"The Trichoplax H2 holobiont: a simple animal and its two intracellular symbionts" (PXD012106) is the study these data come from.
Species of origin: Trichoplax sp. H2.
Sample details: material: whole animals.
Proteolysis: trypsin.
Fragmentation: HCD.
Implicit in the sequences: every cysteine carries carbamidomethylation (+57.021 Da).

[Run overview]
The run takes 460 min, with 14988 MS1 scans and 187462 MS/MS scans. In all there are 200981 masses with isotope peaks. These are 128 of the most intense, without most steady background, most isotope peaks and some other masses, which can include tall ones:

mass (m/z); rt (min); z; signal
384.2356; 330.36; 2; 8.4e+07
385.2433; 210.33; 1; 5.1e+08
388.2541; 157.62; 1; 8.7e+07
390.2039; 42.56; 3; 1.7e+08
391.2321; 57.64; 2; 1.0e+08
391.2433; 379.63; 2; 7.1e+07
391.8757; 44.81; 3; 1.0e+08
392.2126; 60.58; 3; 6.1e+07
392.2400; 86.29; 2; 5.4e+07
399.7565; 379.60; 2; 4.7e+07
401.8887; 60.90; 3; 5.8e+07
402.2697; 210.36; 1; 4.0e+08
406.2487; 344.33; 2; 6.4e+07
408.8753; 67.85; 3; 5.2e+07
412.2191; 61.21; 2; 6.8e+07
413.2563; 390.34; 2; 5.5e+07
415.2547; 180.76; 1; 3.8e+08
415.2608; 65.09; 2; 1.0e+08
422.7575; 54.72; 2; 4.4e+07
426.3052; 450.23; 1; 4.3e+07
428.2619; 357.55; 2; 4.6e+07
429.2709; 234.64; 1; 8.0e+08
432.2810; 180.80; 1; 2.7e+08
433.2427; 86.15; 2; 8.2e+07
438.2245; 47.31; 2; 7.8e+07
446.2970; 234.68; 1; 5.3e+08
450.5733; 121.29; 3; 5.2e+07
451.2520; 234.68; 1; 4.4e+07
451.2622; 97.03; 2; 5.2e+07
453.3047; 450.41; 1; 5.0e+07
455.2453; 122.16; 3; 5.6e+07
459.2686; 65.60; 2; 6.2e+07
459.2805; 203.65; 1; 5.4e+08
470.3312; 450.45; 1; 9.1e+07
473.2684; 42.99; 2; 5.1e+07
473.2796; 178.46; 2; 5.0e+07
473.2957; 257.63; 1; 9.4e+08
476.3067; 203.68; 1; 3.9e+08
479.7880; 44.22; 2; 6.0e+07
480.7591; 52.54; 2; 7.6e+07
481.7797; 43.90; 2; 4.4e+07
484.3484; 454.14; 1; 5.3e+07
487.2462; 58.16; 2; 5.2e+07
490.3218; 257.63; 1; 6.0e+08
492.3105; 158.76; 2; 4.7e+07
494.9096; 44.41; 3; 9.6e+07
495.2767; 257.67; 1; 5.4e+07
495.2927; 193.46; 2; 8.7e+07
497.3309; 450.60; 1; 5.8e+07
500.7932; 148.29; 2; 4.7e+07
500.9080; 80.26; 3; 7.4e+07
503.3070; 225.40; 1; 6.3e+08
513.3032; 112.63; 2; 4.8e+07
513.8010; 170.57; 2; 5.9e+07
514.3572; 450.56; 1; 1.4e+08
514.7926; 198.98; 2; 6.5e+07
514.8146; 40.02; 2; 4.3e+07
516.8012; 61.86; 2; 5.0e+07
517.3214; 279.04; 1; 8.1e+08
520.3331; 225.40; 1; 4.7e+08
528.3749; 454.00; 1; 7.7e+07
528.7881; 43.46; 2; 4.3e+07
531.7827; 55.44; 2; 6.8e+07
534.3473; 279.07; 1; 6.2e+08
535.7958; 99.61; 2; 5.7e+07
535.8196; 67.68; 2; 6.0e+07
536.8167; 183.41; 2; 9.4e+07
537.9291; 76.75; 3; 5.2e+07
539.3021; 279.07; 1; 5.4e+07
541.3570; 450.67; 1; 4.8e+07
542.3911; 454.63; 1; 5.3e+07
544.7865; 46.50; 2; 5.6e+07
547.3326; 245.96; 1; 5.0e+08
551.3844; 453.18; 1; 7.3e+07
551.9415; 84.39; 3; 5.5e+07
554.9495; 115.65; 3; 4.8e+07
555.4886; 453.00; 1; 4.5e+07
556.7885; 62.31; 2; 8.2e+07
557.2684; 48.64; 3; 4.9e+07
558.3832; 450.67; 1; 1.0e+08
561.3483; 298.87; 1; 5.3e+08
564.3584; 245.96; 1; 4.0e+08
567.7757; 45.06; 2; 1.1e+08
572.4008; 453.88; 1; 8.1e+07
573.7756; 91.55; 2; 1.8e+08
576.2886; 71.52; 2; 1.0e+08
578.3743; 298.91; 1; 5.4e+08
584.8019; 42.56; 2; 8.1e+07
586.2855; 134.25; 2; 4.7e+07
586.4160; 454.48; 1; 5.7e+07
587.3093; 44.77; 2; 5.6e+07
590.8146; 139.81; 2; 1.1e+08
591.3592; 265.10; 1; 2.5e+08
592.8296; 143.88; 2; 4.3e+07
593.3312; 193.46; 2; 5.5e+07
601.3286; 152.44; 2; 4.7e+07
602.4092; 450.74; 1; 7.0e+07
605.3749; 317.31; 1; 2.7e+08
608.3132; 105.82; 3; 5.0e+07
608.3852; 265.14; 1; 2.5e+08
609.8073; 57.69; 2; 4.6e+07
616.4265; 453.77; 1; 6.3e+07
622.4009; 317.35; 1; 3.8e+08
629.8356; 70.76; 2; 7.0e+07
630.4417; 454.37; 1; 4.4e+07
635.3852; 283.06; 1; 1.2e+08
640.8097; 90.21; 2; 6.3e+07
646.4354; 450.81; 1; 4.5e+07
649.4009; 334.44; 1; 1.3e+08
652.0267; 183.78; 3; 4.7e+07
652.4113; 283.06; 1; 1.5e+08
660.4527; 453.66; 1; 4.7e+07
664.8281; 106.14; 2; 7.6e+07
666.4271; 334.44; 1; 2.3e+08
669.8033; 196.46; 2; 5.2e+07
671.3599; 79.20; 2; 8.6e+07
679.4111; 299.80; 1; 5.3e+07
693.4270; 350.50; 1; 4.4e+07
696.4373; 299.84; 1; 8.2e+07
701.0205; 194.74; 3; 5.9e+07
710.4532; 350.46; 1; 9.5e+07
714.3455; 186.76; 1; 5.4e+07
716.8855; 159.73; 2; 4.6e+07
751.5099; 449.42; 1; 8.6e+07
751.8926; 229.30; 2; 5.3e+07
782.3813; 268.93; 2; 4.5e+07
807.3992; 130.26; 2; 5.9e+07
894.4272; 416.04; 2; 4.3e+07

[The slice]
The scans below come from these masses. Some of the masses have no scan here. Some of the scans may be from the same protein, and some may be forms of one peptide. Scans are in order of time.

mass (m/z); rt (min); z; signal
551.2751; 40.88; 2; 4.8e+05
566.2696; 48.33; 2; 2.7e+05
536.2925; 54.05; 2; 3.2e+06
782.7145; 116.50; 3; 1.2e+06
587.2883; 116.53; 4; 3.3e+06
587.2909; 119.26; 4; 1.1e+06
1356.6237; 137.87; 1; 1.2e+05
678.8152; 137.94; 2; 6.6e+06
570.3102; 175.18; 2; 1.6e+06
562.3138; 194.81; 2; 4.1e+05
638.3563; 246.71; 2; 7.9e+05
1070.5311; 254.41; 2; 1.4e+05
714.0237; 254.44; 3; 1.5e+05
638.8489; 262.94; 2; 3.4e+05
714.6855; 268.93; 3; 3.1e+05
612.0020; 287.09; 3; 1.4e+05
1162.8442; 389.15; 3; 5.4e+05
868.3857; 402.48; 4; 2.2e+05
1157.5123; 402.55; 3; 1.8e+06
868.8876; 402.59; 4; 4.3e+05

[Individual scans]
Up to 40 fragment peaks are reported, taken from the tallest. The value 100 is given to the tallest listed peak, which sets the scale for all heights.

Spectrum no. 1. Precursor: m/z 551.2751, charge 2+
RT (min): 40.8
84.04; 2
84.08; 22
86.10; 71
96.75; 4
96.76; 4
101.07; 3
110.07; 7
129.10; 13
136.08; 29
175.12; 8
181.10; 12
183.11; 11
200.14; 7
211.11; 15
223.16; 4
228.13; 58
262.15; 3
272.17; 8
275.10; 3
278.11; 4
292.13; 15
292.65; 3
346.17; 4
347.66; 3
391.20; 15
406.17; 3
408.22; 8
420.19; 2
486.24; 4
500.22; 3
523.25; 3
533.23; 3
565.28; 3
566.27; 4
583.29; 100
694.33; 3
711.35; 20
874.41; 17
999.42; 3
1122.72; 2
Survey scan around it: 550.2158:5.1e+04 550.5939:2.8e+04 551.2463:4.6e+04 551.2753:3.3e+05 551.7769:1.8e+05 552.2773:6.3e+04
Putative peptide: LNYQPSHSR
Chance of being right: 99%
Runners-up: none found
Source protein: Delta(24)-sterol reductase (TRIADDRAFT_50623, B3S3T6, Trichoplax adhaerens)
Identified fragments: {"583.29": "y5", "86.10": "imm L/I", "228.13": "b2", "136.08": "imm Y", "711.35": "y6", "874.41": "y7", "292.13": "YQ internal", "211.11": "b2-NH3", "391.20": "b3", "175.12": "y1", "200.14": "a2", "110.07": "imm H", "486.24": "y4", "566.27": "y5-NH3", "278.11": "NY internal", "565.28": "y5-H2O", "347.66": "y6-NH3++", "694.33": "y6-NH3", "101.07": "imm Q", "262.15": "y2", "406.17": "NYQ internal", "84.04": "imm Q-NH3"}

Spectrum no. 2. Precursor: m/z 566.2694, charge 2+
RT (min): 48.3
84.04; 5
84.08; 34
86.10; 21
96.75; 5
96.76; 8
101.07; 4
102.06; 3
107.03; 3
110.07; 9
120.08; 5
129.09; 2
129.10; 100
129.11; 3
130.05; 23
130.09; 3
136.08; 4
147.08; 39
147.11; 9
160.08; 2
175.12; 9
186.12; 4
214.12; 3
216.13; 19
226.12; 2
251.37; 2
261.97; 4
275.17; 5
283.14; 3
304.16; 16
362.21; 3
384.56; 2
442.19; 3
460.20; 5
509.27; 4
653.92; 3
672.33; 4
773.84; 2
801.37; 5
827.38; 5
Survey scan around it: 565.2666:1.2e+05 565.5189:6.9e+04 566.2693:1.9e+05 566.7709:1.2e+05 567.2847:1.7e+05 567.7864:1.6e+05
Putative peptide: DSKEYFSKQ
Chance of being right: 99%
Runners-up: none found
Source protein: thioredoxin-dependent peroxiredoxin (TRIADDRAFT_37495, B3RUE8, Trichoplax adhaerens)
Identified fragments: {"147.08": "y1", "84.08": "imm K-NH3", "130.05": "y1-NH3", "801.37": "y6", "275.17": "y2", "460.20": "b4", "120.08": "imm F", "84.04": "imm E-H2O", "136.08": "imm Y", "509.27": "y4", "672.33": "y5", "101.07": "imm Q", "442.19": "b4-H2O", "362.21": "y3", "102.06": "imm E"}

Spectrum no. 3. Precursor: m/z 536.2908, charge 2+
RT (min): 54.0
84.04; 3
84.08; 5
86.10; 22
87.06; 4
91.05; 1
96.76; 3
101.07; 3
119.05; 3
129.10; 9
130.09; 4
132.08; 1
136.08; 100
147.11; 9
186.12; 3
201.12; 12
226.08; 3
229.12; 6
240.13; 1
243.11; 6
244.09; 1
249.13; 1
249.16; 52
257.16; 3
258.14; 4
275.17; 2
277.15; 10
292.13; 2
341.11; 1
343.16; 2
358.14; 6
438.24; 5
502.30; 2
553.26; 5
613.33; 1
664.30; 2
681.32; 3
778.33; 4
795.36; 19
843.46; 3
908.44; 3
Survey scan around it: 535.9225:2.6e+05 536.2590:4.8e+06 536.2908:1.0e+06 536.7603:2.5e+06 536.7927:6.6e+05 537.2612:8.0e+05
Putative peptide: VENVQNQIK
Chance of being right: 90%
Runners-up: VENVQNIQK, 5%
Source protein: Delta(24)-sterol reductase (TRIADDRAFT_50623, B3S3T6, Trichoplax adhaerens)
Identified fragments under the best match: {"86.10": "imm L/I", "795.36": "b7-NH3", "201.12": "a2", "129.10": "y1-H2O", "147.11": "y1", "229.12": "b2", "84.08": "imm K-NH3", "553.26": "b5-NH3", "130.09": "y1-NH3", "87.06": "imm N", "908.44": "b8-NH3", "101.07": "imm Q", "843.46": "y7", "84.04": "imm E-H2O", "502.30": "y4", "343.16": "b3", "613.33": "y5-NH3"}

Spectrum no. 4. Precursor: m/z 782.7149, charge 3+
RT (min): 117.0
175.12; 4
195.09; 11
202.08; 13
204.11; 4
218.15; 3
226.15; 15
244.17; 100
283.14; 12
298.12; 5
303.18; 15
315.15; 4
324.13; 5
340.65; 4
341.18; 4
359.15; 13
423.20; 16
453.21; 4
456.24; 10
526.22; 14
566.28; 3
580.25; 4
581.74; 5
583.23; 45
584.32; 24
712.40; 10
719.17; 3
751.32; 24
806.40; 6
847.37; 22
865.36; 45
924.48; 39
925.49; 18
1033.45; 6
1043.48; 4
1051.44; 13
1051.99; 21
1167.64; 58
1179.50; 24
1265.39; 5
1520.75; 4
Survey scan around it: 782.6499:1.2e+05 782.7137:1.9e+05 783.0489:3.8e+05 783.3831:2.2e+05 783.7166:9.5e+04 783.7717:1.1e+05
Putative peptide: HGEVCPANWQPGSQTIKPDPK
Chance of being right: 99%
Runners-up: none found
Source protein: thioredoxin-dependent peroxiredoxin (TRIADDRAFT_37495, B3RUE8, Trichoplax adhaerens)
Identified fragments: {"244.17": "y2", "1167.64": "y11", "583.23": "b5", "865.36": "b8", "584.32": "y11++", "1179.50": "b10", "751.32": "b7", "1051.99": "b19++", "423.20": "b4", "226.15": "y2-H2O", "526.22": "b9++", "1051.44": "b9", "283.14": "PAN internal", "195.09": "b2", "456.24": "y4", "581.74": "b10-NH3++", "324.13": "b3", "1043.48": "b19-NH3++", "341.18": "y3-H2O", "340.65": "b6++", "315.15": "WQ internal"}

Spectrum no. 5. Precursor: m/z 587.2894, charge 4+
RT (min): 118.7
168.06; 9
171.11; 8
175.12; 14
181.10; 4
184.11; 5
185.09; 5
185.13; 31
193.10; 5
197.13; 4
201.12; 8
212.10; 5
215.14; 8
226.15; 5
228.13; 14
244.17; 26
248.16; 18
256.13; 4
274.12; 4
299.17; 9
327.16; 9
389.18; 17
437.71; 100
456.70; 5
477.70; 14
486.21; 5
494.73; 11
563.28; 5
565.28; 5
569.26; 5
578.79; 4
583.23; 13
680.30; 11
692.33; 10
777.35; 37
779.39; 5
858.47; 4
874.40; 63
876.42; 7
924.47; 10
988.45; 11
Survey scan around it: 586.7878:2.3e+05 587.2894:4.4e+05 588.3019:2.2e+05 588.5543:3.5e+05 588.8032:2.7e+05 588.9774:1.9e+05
Putative peptide: HGEVCPANWQPGSQTIKPDPK
Chance of being right: 60%
Runners-up: none found
Source protein: thioredoxin-dependent peroxiredoxin (TRIADDRAFT_37495, B3RUE8, Trichoplax adhaerens), if the peptide is right
Identified fragments: {"244.17": "y2", "583.23": "b5", "226.15": "y2-H2O", "212.10": "b4++"}
Further peaks fit a co-eluting peptide: ALNPPDEFNR, 2+, precursor 586.79. Ions: y1 175.12, b2 185.13, b3 299.17, y4 565.28, y5 680.30, y6 777.35, y7 874.40, y8 988.45

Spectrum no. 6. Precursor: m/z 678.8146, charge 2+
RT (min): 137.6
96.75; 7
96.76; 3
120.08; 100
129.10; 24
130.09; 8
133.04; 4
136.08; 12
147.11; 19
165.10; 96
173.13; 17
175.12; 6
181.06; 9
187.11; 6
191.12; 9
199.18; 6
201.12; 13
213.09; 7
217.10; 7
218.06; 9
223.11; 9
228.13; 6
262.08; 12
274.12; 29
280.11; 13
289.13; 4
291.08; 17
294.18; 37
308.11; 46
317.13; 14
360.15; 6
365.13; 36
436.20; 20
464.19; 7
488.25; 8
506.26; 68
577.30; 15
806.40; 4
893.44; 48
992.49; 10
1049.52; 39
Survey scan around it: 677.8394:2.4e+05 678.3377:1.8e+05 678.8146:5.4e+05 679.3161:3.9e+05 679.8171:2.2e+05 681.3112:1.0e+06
Putative peptide: FCGVSQTAPDFK
Chance of being right: 99%
Runners-up: none found
Source protein: thioredoxin-dependent peroxiredoxin (TRIADDRAFT_37495, B3RUE8, Trichoplax adhaerens)
Identified fragments: {"120.08": "imm F", "506.26": "y4", "893.44": "y8", "308.11": "b2", "1049.52": "y10", "294.18": "y2", "365.13": "b3", "129.10": "y1-H2O", "436.20": "a4", "147.11": "y1", "577.30": "y5", "317.13": "CGV internal", "280.11": "a2", "218.06": "CG internal", "488.25": "y4-H2O", "130.09": "y1-NH3", "213.09": "PD internal", "464.19": "b4", "360.15": "PDF internal", "187.11": "VS internal", "133.04": "imm C(cam)", "806.40": "y7"}

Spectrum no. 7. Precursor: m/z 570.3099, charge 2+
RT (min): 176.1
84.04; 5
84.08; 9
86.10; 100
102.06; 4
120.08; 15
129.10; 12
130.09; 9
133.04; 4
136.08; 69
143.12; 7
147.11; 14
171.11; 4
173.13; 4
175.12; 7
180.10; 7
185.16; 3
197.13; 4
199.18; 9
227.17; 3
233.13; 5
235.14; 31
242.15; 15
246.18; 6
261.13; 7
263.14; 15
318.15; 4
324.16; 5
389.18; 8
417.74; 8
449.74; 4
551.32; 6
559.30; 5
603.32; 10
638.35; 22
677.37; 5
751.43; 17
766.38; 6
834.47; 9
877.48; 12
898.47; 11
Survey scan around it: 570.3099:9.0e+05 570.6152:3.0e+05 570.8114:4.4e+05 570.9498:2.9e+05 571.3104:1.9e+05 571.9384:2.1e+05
Putative peptide: AGIM[+15.9949]LSGTFVK
Chance of being right: 99%
Runners-up: none found
Source protein: Glyceraldehyde-3-phosphate dehydrogenase (TRIADDRAFT_64020, B3RZS0, Trichoplax adhaerens)
Identified fragments: {"86.10": "imm L/I", "638.35": "y6", "751.43": "y7", "120.08": "imm F", "242.15": "b3", "147.11": "y1", "129.10": "y1-H2O", "898.47": "y8", "84.08": "imm K-NH3", "130.09": "y1-NH3", "834.47": "y8-CH4SO", "417.74": "y8-CH4SO++", "389.18": "b4", "143.12": "GI-CO internal", "261.13": "IM[+15.9949] internal", "551.32": "y5", "246.18": "y2", "233.13": "IM[+15.9949]-CO internal", "318.15": "GIM[+15.9949] internal", "449.74": "y8++", "171.11": "GI internal"}

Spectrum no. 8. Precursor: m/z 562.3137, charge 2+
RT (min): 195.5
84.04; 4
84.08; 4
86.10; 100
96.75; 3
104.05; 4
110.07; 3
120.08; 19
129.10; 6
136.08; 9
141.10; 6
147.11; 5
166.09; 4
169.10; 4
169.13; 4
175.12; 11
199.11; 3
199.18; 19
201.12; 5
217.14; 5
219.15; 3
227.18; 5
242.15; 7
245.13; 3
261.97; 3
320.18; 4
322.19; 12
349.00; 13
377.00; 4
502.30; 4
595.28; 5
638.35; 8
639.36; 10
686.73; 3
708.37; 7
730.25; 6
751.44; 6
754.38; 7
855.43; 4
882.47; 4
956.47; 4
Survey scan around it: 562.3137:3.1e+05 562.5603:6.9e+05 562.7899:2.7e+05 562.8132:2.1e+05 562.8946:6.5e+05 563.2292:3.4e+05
Compared with scan 7, the neutral mass is about 15.99 Da lighter. Shared peaks include scan 7's b3, y1, y6 and y7. Shifted by that mass: that scan's y8 to 882.47.
Putative peptide: AGIMLSGTFVK
Chance of being right: 90%
Runners-up: none found
Source protein: Glyceraldehyde-3-phosphate dehydrogenase (TRIADDRAFT_64020, B3RZS0, Trichoplax adhaerens)
Identified fragments: {"86.10": "imm L/I", "120.08": "imm F", "638.35": "y6", "242.15": "b3", "129.10": "y1-H2O", "751.44": "y7", "147.11": "y1", "201.12": "LS internal", "217.14": "IM-CO internal", "84.08": "imm K-NH3", "882.47": "y8", "104.05": "imm M", "245.13": "IM internal"}

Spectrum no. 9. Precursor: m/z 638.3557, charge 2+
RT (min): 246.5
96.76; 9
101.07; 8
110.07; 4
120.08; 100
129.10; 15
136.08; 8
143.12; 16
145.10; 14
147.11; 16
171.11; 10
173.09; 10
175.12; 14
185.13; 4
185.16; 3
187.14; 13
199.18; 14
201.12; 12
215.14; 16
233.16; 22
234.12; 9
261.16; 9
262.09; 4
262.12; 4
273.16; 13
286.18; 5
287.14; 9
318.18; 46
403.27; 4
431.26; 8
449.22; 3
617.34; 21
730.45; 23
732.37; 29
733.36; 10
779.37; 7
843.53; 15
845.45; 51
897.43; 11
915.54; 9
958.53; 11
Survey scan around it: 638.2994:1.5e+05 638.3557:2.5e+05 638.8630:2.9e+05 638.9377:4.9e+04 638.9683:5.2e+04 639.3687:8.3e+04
Putative peptide: GLFIIDGNGTLR
Chance of being right: 99%
Runners-up: none found
Source protein: thioredoxin-dependent peroxiredoxin (TRIADDRAFT_37495, B3RUE8, Trichoplax adhaerens)
Identified fragments: {"120.08": "imm F", "845.45": "y8", "318.18": "b3", "732.37": "y7", "233.16": "LF-CO internal", "617.34": "y6", "215.14": "TL internal", "143.12": "a2", "175.12": "y1", "187.14": "TL-CO internal", "958.53": "y9", "171.11": "b2", "261.16": "LF internal", "431.26": "b4", "403.27": "a4"}

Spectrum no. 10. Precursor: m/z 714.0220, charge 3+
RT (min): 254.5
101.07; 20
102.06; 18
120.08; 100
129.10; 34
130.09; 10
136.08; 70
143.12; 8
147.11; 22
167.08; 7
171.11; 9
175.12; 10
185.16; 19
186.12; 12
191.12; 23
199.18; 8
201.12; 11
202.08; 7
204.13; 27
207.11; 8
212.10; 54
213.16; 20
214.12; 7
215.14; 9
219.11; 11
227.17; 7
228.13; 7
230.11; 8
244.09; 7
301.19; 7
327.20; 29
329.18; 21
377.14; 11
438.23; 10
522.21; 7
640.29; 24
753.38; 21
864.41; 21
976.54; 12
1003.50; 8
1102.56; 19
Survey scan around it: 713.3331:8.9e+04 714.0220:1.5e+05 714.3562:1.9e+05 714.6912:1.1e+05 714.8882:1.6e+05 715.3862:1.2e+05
Putative peptide: GTAVINGEFQEIQLSDYAGK
Chance of being right: 90%
Runners-up: none found
Source protein: thioredoxin-dependent peroxiredoxin (TRIADDRAFT_37495, B3RUE8, Trichoplax adhaerens)
Identified fragments: {"120.08": "imm F", "136.08": "imm Y", "212.10": "b3-H2O", "129.10": "y1-H2O", "327.20": "VIN internal", "204.13": "y2", "640.29": "y6", "147.11": "y1", "864.41": "y8-NH3", "753.38": "y7", "329.18": "b4", "213.16": "VI internal", "101.07": "imm Q", "185.16": "VI-CO internal", "102.06": "imm E", "186.12": "y2-H2O", "201.12": "LS internal", "130.09": "y1-NH3", "438.23": "y4", "171.11": "AV internal", "230.11": "b3", "143.12": "AV-CO internal", "228.13": "IN internal", "301.19": "a4"}

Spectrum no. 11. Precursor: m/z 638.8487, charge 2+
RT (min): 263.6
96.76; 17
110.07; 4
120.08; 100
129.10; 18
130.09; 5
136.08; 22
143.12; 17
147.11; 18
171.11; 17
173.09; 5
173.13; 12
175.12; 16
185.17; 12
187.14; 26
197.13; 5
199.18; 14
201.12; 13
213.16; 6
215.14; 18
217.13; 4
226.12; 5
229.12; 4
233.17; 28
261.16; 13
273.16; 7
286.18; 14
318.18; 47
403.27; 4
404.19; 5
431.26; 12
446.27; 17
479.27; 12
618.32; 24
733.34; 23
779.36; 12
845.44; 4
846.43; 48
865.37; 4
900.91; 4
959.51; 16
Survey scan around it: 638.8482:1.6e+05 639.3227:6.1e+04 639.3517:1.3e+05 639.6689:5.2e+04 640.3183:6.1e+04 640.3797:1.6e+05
Compared with scan 9, the neutral mass is about 0.99 Da heavier. Recurring here: scan 9's b2, b3, b4 and y1. Shifted by that mass: scan 9's y6 to 618.32, y7 to 733.34, y8 to 846.43, y9 to 959.51.
Putative peptide: GLFIIDGN[+0.9840]GTLR
Chance of being right: 98%
Runners-up: none found
Source protein: thioredoxin-dependent peroxiredoxin (TRIADDRAFT_37495, B3RUE8, Trichoplax adhaerens)
Identified fragments: {"120.08": "imm F", "846.43": "y8", "318.18": "b3", "233.17": "LF-CO internal", "187.14": "TL-CO internal", "618.32": "y6", "733.34": "y7", "215.14": "TL internal", "143.12": "a2", "171.11": "b2", "446.27": "y4", "175.12": "y1", "959.51": "y9", "261.16": "LF internal", "201.12": "ID-CO internal", "431.26": "b4", "197.13": "TL-H2O internal", "229.12": "ID internal"}

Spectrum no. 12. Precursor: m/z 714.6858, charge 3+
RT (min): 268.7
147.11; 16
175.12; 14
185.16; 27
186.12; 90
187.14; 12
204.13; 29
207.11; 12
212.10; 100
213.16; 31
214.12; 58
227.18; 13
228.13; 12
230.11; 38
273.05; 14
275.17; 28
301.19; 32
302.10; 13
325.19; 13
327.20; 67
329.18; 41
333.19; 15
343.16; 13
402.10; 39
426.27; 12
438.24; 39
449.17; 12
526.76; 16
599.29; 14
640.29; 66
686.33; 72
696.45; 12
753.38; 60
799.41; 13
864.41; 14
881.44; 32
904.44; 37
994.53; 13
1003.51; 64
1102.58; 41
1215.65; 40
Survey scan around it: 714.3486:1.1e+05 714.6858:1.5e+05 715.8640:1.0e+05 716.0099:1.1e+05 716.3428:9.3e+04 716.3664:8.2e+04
Putative peptide: GTAVIN[+0.9840]GEFQEIQLSDYAGK at M+1
Chance of being right: 85%
Runners-up: GTAVINGEFQ[+0.9840]EIQLSDYAGK at M+1, 5%
Source protein: thioredoxin-dependent peroxiredoxin (TRIADDRAFT_37495, B3RUE8, Trichoplax adhaerens)
Identified fragments under the best match: {"212.10": "b3-H2O", "186.12": "y2-H2O", "640.29": "y6", "753.38": "y7", "329.18": "b4", "438.24": "y4", "230.11": "b3", "881.44": "y8", "301.19": "a4", "204.13": "y2", "275.17": "y3", "147.11": "y1", "864.41": "y8-NH3", "994.53": "y9", "302.10": "N[+0.9840]GE internal", "449.17": "N[+0.9840]GEF internal"}

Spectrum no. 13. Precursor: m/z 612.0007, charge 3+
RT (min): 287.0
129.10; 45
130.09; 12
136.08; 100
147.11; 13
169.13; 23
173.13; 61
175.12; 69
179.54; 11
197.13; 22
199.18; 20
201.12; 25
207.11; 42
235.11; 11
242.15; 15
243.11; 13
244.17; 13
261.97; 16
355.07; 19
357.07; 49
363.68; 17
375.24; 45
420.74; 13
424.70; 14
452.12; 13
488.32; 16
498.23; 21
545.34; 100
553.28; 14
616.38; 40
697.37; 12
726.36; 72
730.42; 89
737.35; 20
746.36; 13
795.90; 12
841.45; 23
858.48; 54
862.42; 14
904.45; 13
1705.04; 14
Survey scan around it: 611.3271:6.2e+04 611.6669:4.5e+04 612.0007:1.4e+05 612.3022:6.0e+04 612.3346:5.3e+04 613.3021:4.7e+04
Putative peptide: ISNDYGVLLQNAGISLR at M+1
Chance of being right: 99%
Runners-up: none found
Source protein: thioredoxin-dependent peroxiredoxin (TRIADDRAFT_37495, B3RUE8, Trichoplax adhaerens)
Identified fragments: {"136.08": "imm Y", "545.34": "y5", "730.42": "y7", "175.12": "y1", "173.13": "a2", "858.48": "y8", "375.24": "y3", "616.38": "y6", "201.12": "b2", "841.45": "y8-NH3", "488.32": "y4", "242.15": "LQ internal", "862.42": "b8", "420.74": "y8-H2O++", "243.11": "QN internal"}

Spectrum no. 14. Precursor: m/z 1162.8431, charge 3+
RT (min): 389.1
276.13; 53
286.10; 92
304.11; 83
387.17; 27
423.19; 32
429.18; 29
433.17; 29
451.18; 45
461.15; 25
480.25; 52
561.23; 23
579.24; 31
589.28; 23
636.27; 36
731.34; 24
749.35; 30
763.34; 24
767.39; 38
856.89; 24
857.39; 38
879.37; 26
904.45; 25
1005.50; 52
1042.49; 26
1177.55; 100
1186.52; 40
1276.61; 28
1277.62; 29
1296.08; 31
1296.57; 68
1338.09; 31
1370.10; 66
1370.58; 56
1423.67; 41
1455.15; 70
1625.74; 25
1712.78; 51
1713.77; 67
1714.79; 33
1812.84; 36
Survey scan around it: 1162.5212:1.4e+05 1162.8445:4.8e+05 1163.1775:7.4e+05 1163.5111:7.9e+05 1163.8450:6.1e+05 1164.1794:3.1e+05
Putative peptide: SSEFQGIM[+15.9949]GYTEDDVVSSDFVGDTHSSIFDAK
Chance of being right: 90%
Runners-up: none found
Source protein: Glyceraldehyde-3-phosphate dehydrogenase (TRIADDRAFT_64020, B3RZS0, Trichoplax adhaerens)
Identified fragments: {"1177.55": "y11", "286.10": "b3-H2O", "304.11": "b3", "1713.77": "y16 13C", "276.13": "FQ internal", "480.25": "y4", "1005.50": "y9", "1712.78": "y16", "451.18": "b4", "1423.67": "y13", "767.39": "y7", "857.39": "y16++ 13C", "636.27": "b6", "423.19": "a4", "1296.08": "y24++", "579.24": "b5", "749.35": "b7", "433.17": "b4-H2O", "1277.62": "y12 13C", "1276.61": "y12", "904.45": "y8", "461.15": "TEDD internal", "1625.74": "y15", "731.34": "b7-H2O", "856.89": "y16++", "589.28": "y11++", "561.23": "b5-H2O"}

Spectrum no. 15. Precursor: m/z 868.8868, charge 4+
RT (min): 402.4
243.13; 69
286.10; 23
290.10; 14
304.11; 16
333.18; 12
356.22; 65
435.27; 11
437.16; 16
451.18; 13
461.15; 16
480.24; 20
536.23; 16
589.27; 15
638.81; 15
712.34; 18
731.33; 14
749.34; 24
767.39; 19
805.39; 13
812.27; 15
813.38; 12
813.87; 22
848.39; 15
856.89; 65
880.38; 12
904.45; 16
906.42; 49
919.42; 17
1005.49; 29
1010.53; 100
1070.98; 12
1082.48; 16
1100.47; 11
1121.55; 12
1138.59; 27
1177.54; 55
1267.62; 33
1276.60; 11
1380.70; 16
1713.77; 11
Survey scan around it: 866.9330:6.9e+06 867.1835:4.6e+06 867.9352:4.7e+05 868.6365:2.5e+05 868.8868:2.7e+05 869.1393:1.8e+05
Putative peptide: SSEFQGIMGYTEDDVVSSDFVGDTHSSIFDAK at M+2
Chance of being right: 99%
Runners-up: none found
Source protein: Glyceraldehyde-3-phosphate dehydrogenase (TRIADDRAFT_64020, B3RZS0, Trichoplax adhaerens)
Identified fragments: {"856.89": "y16++", "1177.54": "y11", "906.42": "y17++", "1005.49": "y9", "749.34": "b7", "286.10": "b3-H2O", "813.87": "y15++ 13C", "480.24": "y4", "767.39": "y7", "712.34": "y13++", "304.11": "b3", "437.16": "SSDF internal", "904.45": "y8", "461.15": "TEDD internal", "589.27": "y11++", "638.81": "y12++", "848.39": "y16-NH3++", "731.33": "b7-H2O", "290.10": "SSD internal", "451.18": "b4", "1070.98": "y20++", "813.38": "y15++", "880.38": "b8", "333.18": "y3", "1276.60": "y12", "1100.47": "b10"}

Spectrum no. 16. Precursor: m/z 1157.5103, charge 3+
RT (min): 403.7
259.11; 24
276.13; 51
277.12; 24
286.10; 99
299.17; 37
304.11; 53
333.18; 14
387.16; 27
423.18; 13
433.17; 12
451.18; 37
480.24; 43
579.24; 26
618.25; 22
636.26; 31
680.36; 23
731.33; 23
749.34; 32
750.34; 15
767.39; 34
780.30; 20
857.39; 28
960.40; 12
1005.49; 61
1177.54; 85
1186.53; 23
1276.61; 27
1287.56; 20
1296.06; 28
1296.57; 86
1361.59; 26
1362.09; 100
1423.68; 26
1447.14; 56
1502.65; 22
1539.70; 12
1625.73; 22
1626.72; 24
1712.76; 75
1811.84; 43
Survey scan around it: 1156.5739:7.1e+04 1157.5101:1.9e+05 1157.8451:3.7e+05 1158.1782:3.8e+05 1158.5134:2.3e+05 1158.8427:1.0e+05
Relative to scan 14, the neutral mass is about 16.00 Da lighter. The peaks in common include that scan's y7, y9, y11, y12, y13, y15, y16 and y24++.
Putative peptide: SSEFQGIMGYTEDDVVSSDFVGDTHSSIFDAK
Chance of being right: 99%
Runners-up: none found
Source protein: Glyceraldehyde-3-phosphate dehydrogenase (TRIADDRAFT_64020, B3RZS0, Trichoplax adhaerens)
Identified fragments: {"286.10": "b3-H2O", "1177.54": "y11", "1712.76": "y16", "1005.49": "y9", "304.11": "b3", "276.13": "FQ internal", "480.24": "y4", "1811.84": "y17", "299.17": "QGI internal", "451.18": "b4", "767.39": "y7", "749.34": "b7", "636.26": "b6", "1296.06": "y24++", "1276.61": "y12", "1423.68": "y13", "579.24": "b5", "1361.59": "y25++", "1626.72": "y15 13C", "277.12": "EF internal", "259.11": "EF-H2O internal", "731.33": "b7-H2O", "680.36": "y6", "618.25": "b6-H2O", "1625.73": "y15", "1287.56": "y24-NH3++", "333.18": "y3", "423.18": "a4", "433.17": "b4-H2O"}

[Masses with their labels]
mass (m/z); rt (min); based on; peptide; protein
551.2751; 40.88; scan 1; LNYQPSHSR; Delta(24)-sterol reductase (B3S3T6)
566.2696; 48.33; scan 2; DSKEYFSKQ; thioredoxin-dependent peroxiredoxin (B3RUE8)
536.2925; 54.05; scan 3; VENVQNQIK; Delta(24)-sterol reductase (B3S3T6)
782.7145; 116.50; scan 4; HGEVCPANWQPGSQTIKPDPK; thioredoxin-dependent peroxiredoxin (B3RUE8)
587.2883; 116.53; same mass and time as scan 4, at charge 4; HGEVCPANWQPGSQTIKPDPK; thioredoxin-dependent peroxiredoxin (B3RUE8)
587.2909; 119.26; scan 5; HGEVCPANWQPGSQTIKPDPK (uncertain); thioredoxin-dependent peroxiredoxin (B3RUE8), if the peptide is right
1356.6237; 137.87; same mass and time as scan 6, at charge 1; FCGVSQTAPDFK; thioredoxin-dependent peroxiredoxin (B3RUE8)
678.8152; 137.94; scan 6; FCGVSQTAPDFK; thioredoxin-dependent peroxiredoxin (B3RUE8)
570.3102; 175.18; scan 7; AGIM[+15.9949]LSGTFVK; Glyceraldehyde-3-phosphate dehydrogenase (B3RZS0)
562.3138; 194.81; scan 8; AGIMLSGTFVK; Glyceraldehyde-3-phosphate dehydrogenase (B3RZS0)
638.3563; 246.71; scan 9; GLFIIDGNGTLR; thioredoxin-dependent peroxiredoxin (B3RUE8)
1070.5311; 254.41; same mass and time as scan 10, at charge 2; GTAVINGEFQEIQLSDYAGK; thioredoxin-dependent peroxiredoxin (B3RUE8)
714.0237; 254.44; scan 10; GTAVINGEFQEIQLSDYAGK; thioredoxin-dependent peroxiredoxin (B3RUE8)
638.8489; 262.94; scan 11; GLFIIDGN[+0.9840]GTLR; thioredoxin-dependent peroxiredoxin (B3RUE8)
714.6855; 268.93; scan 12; GTAVIN[+0.9840]GEFQEIQLSDYAGK at M+1; thioredoxin-dependent peroxiredoxin (B3RUE8)
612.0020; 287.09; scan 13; ISNDYGVLLQNAGISLR at M+1; thioredoxin-dependent peroxiredoxin (B3RUE8)
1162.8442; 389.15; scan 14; SSEFQGIM[+15.9949]GYTEDDVVSSDFVGDTHSSIFDAK; Glyceraldehyde-3-phosphate dehydrogenase (B3RZS0)
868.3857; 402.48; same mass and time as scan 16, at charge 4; SSEFQGIMGYTEDDVVSSDFVGDTHSSIFDAK; Glyceraldehyde-3-phosphate dehydrogenase (B3RZS0)
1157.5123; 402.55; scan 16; SSEFQGIMGYTEDDVVSSDFVGDTHSSIFDAK; Glyceraldehyde-3-phosphate dehydrogenase (B3RZS0)
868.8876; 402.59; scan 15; SSEFQGIMGYTEDDVVSSDFVGDTHSSIFDAK at M+2; Glyceraldehyde-3-phosphate dehydrogenase (B3RZS0)

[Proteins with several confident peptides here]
- Scans 1 and 3: 2 peptides of Delta(24)-sterol reductase (TRIADDRAFT_50623, B3S3T6, Trichoplax adhaerens). These scans cover residues 49-57 and 218-226 of its 490 residues.
- Scans 2, 4, 6, 9, 10, 11, 12 and 13: 6 peptides of thioredoxin-dependent peroxiredoxin (TRIADDRAFT_37495, B3RUE8, Trichoplax adhaerens). These scans cover residues 53-84, 160-188 and 217-246 of its 246 residues. Scan 5 may belong here too.
- Scans 7, 8, 14, 15 and 16: 2 peptides of Glyceraldehyde-3-phosphate dehydrogenase (TRIADDRAFT_64020, B3RZS0, Trichoplax adhaerens). These scans cover residues 267-309 of its 334 residues.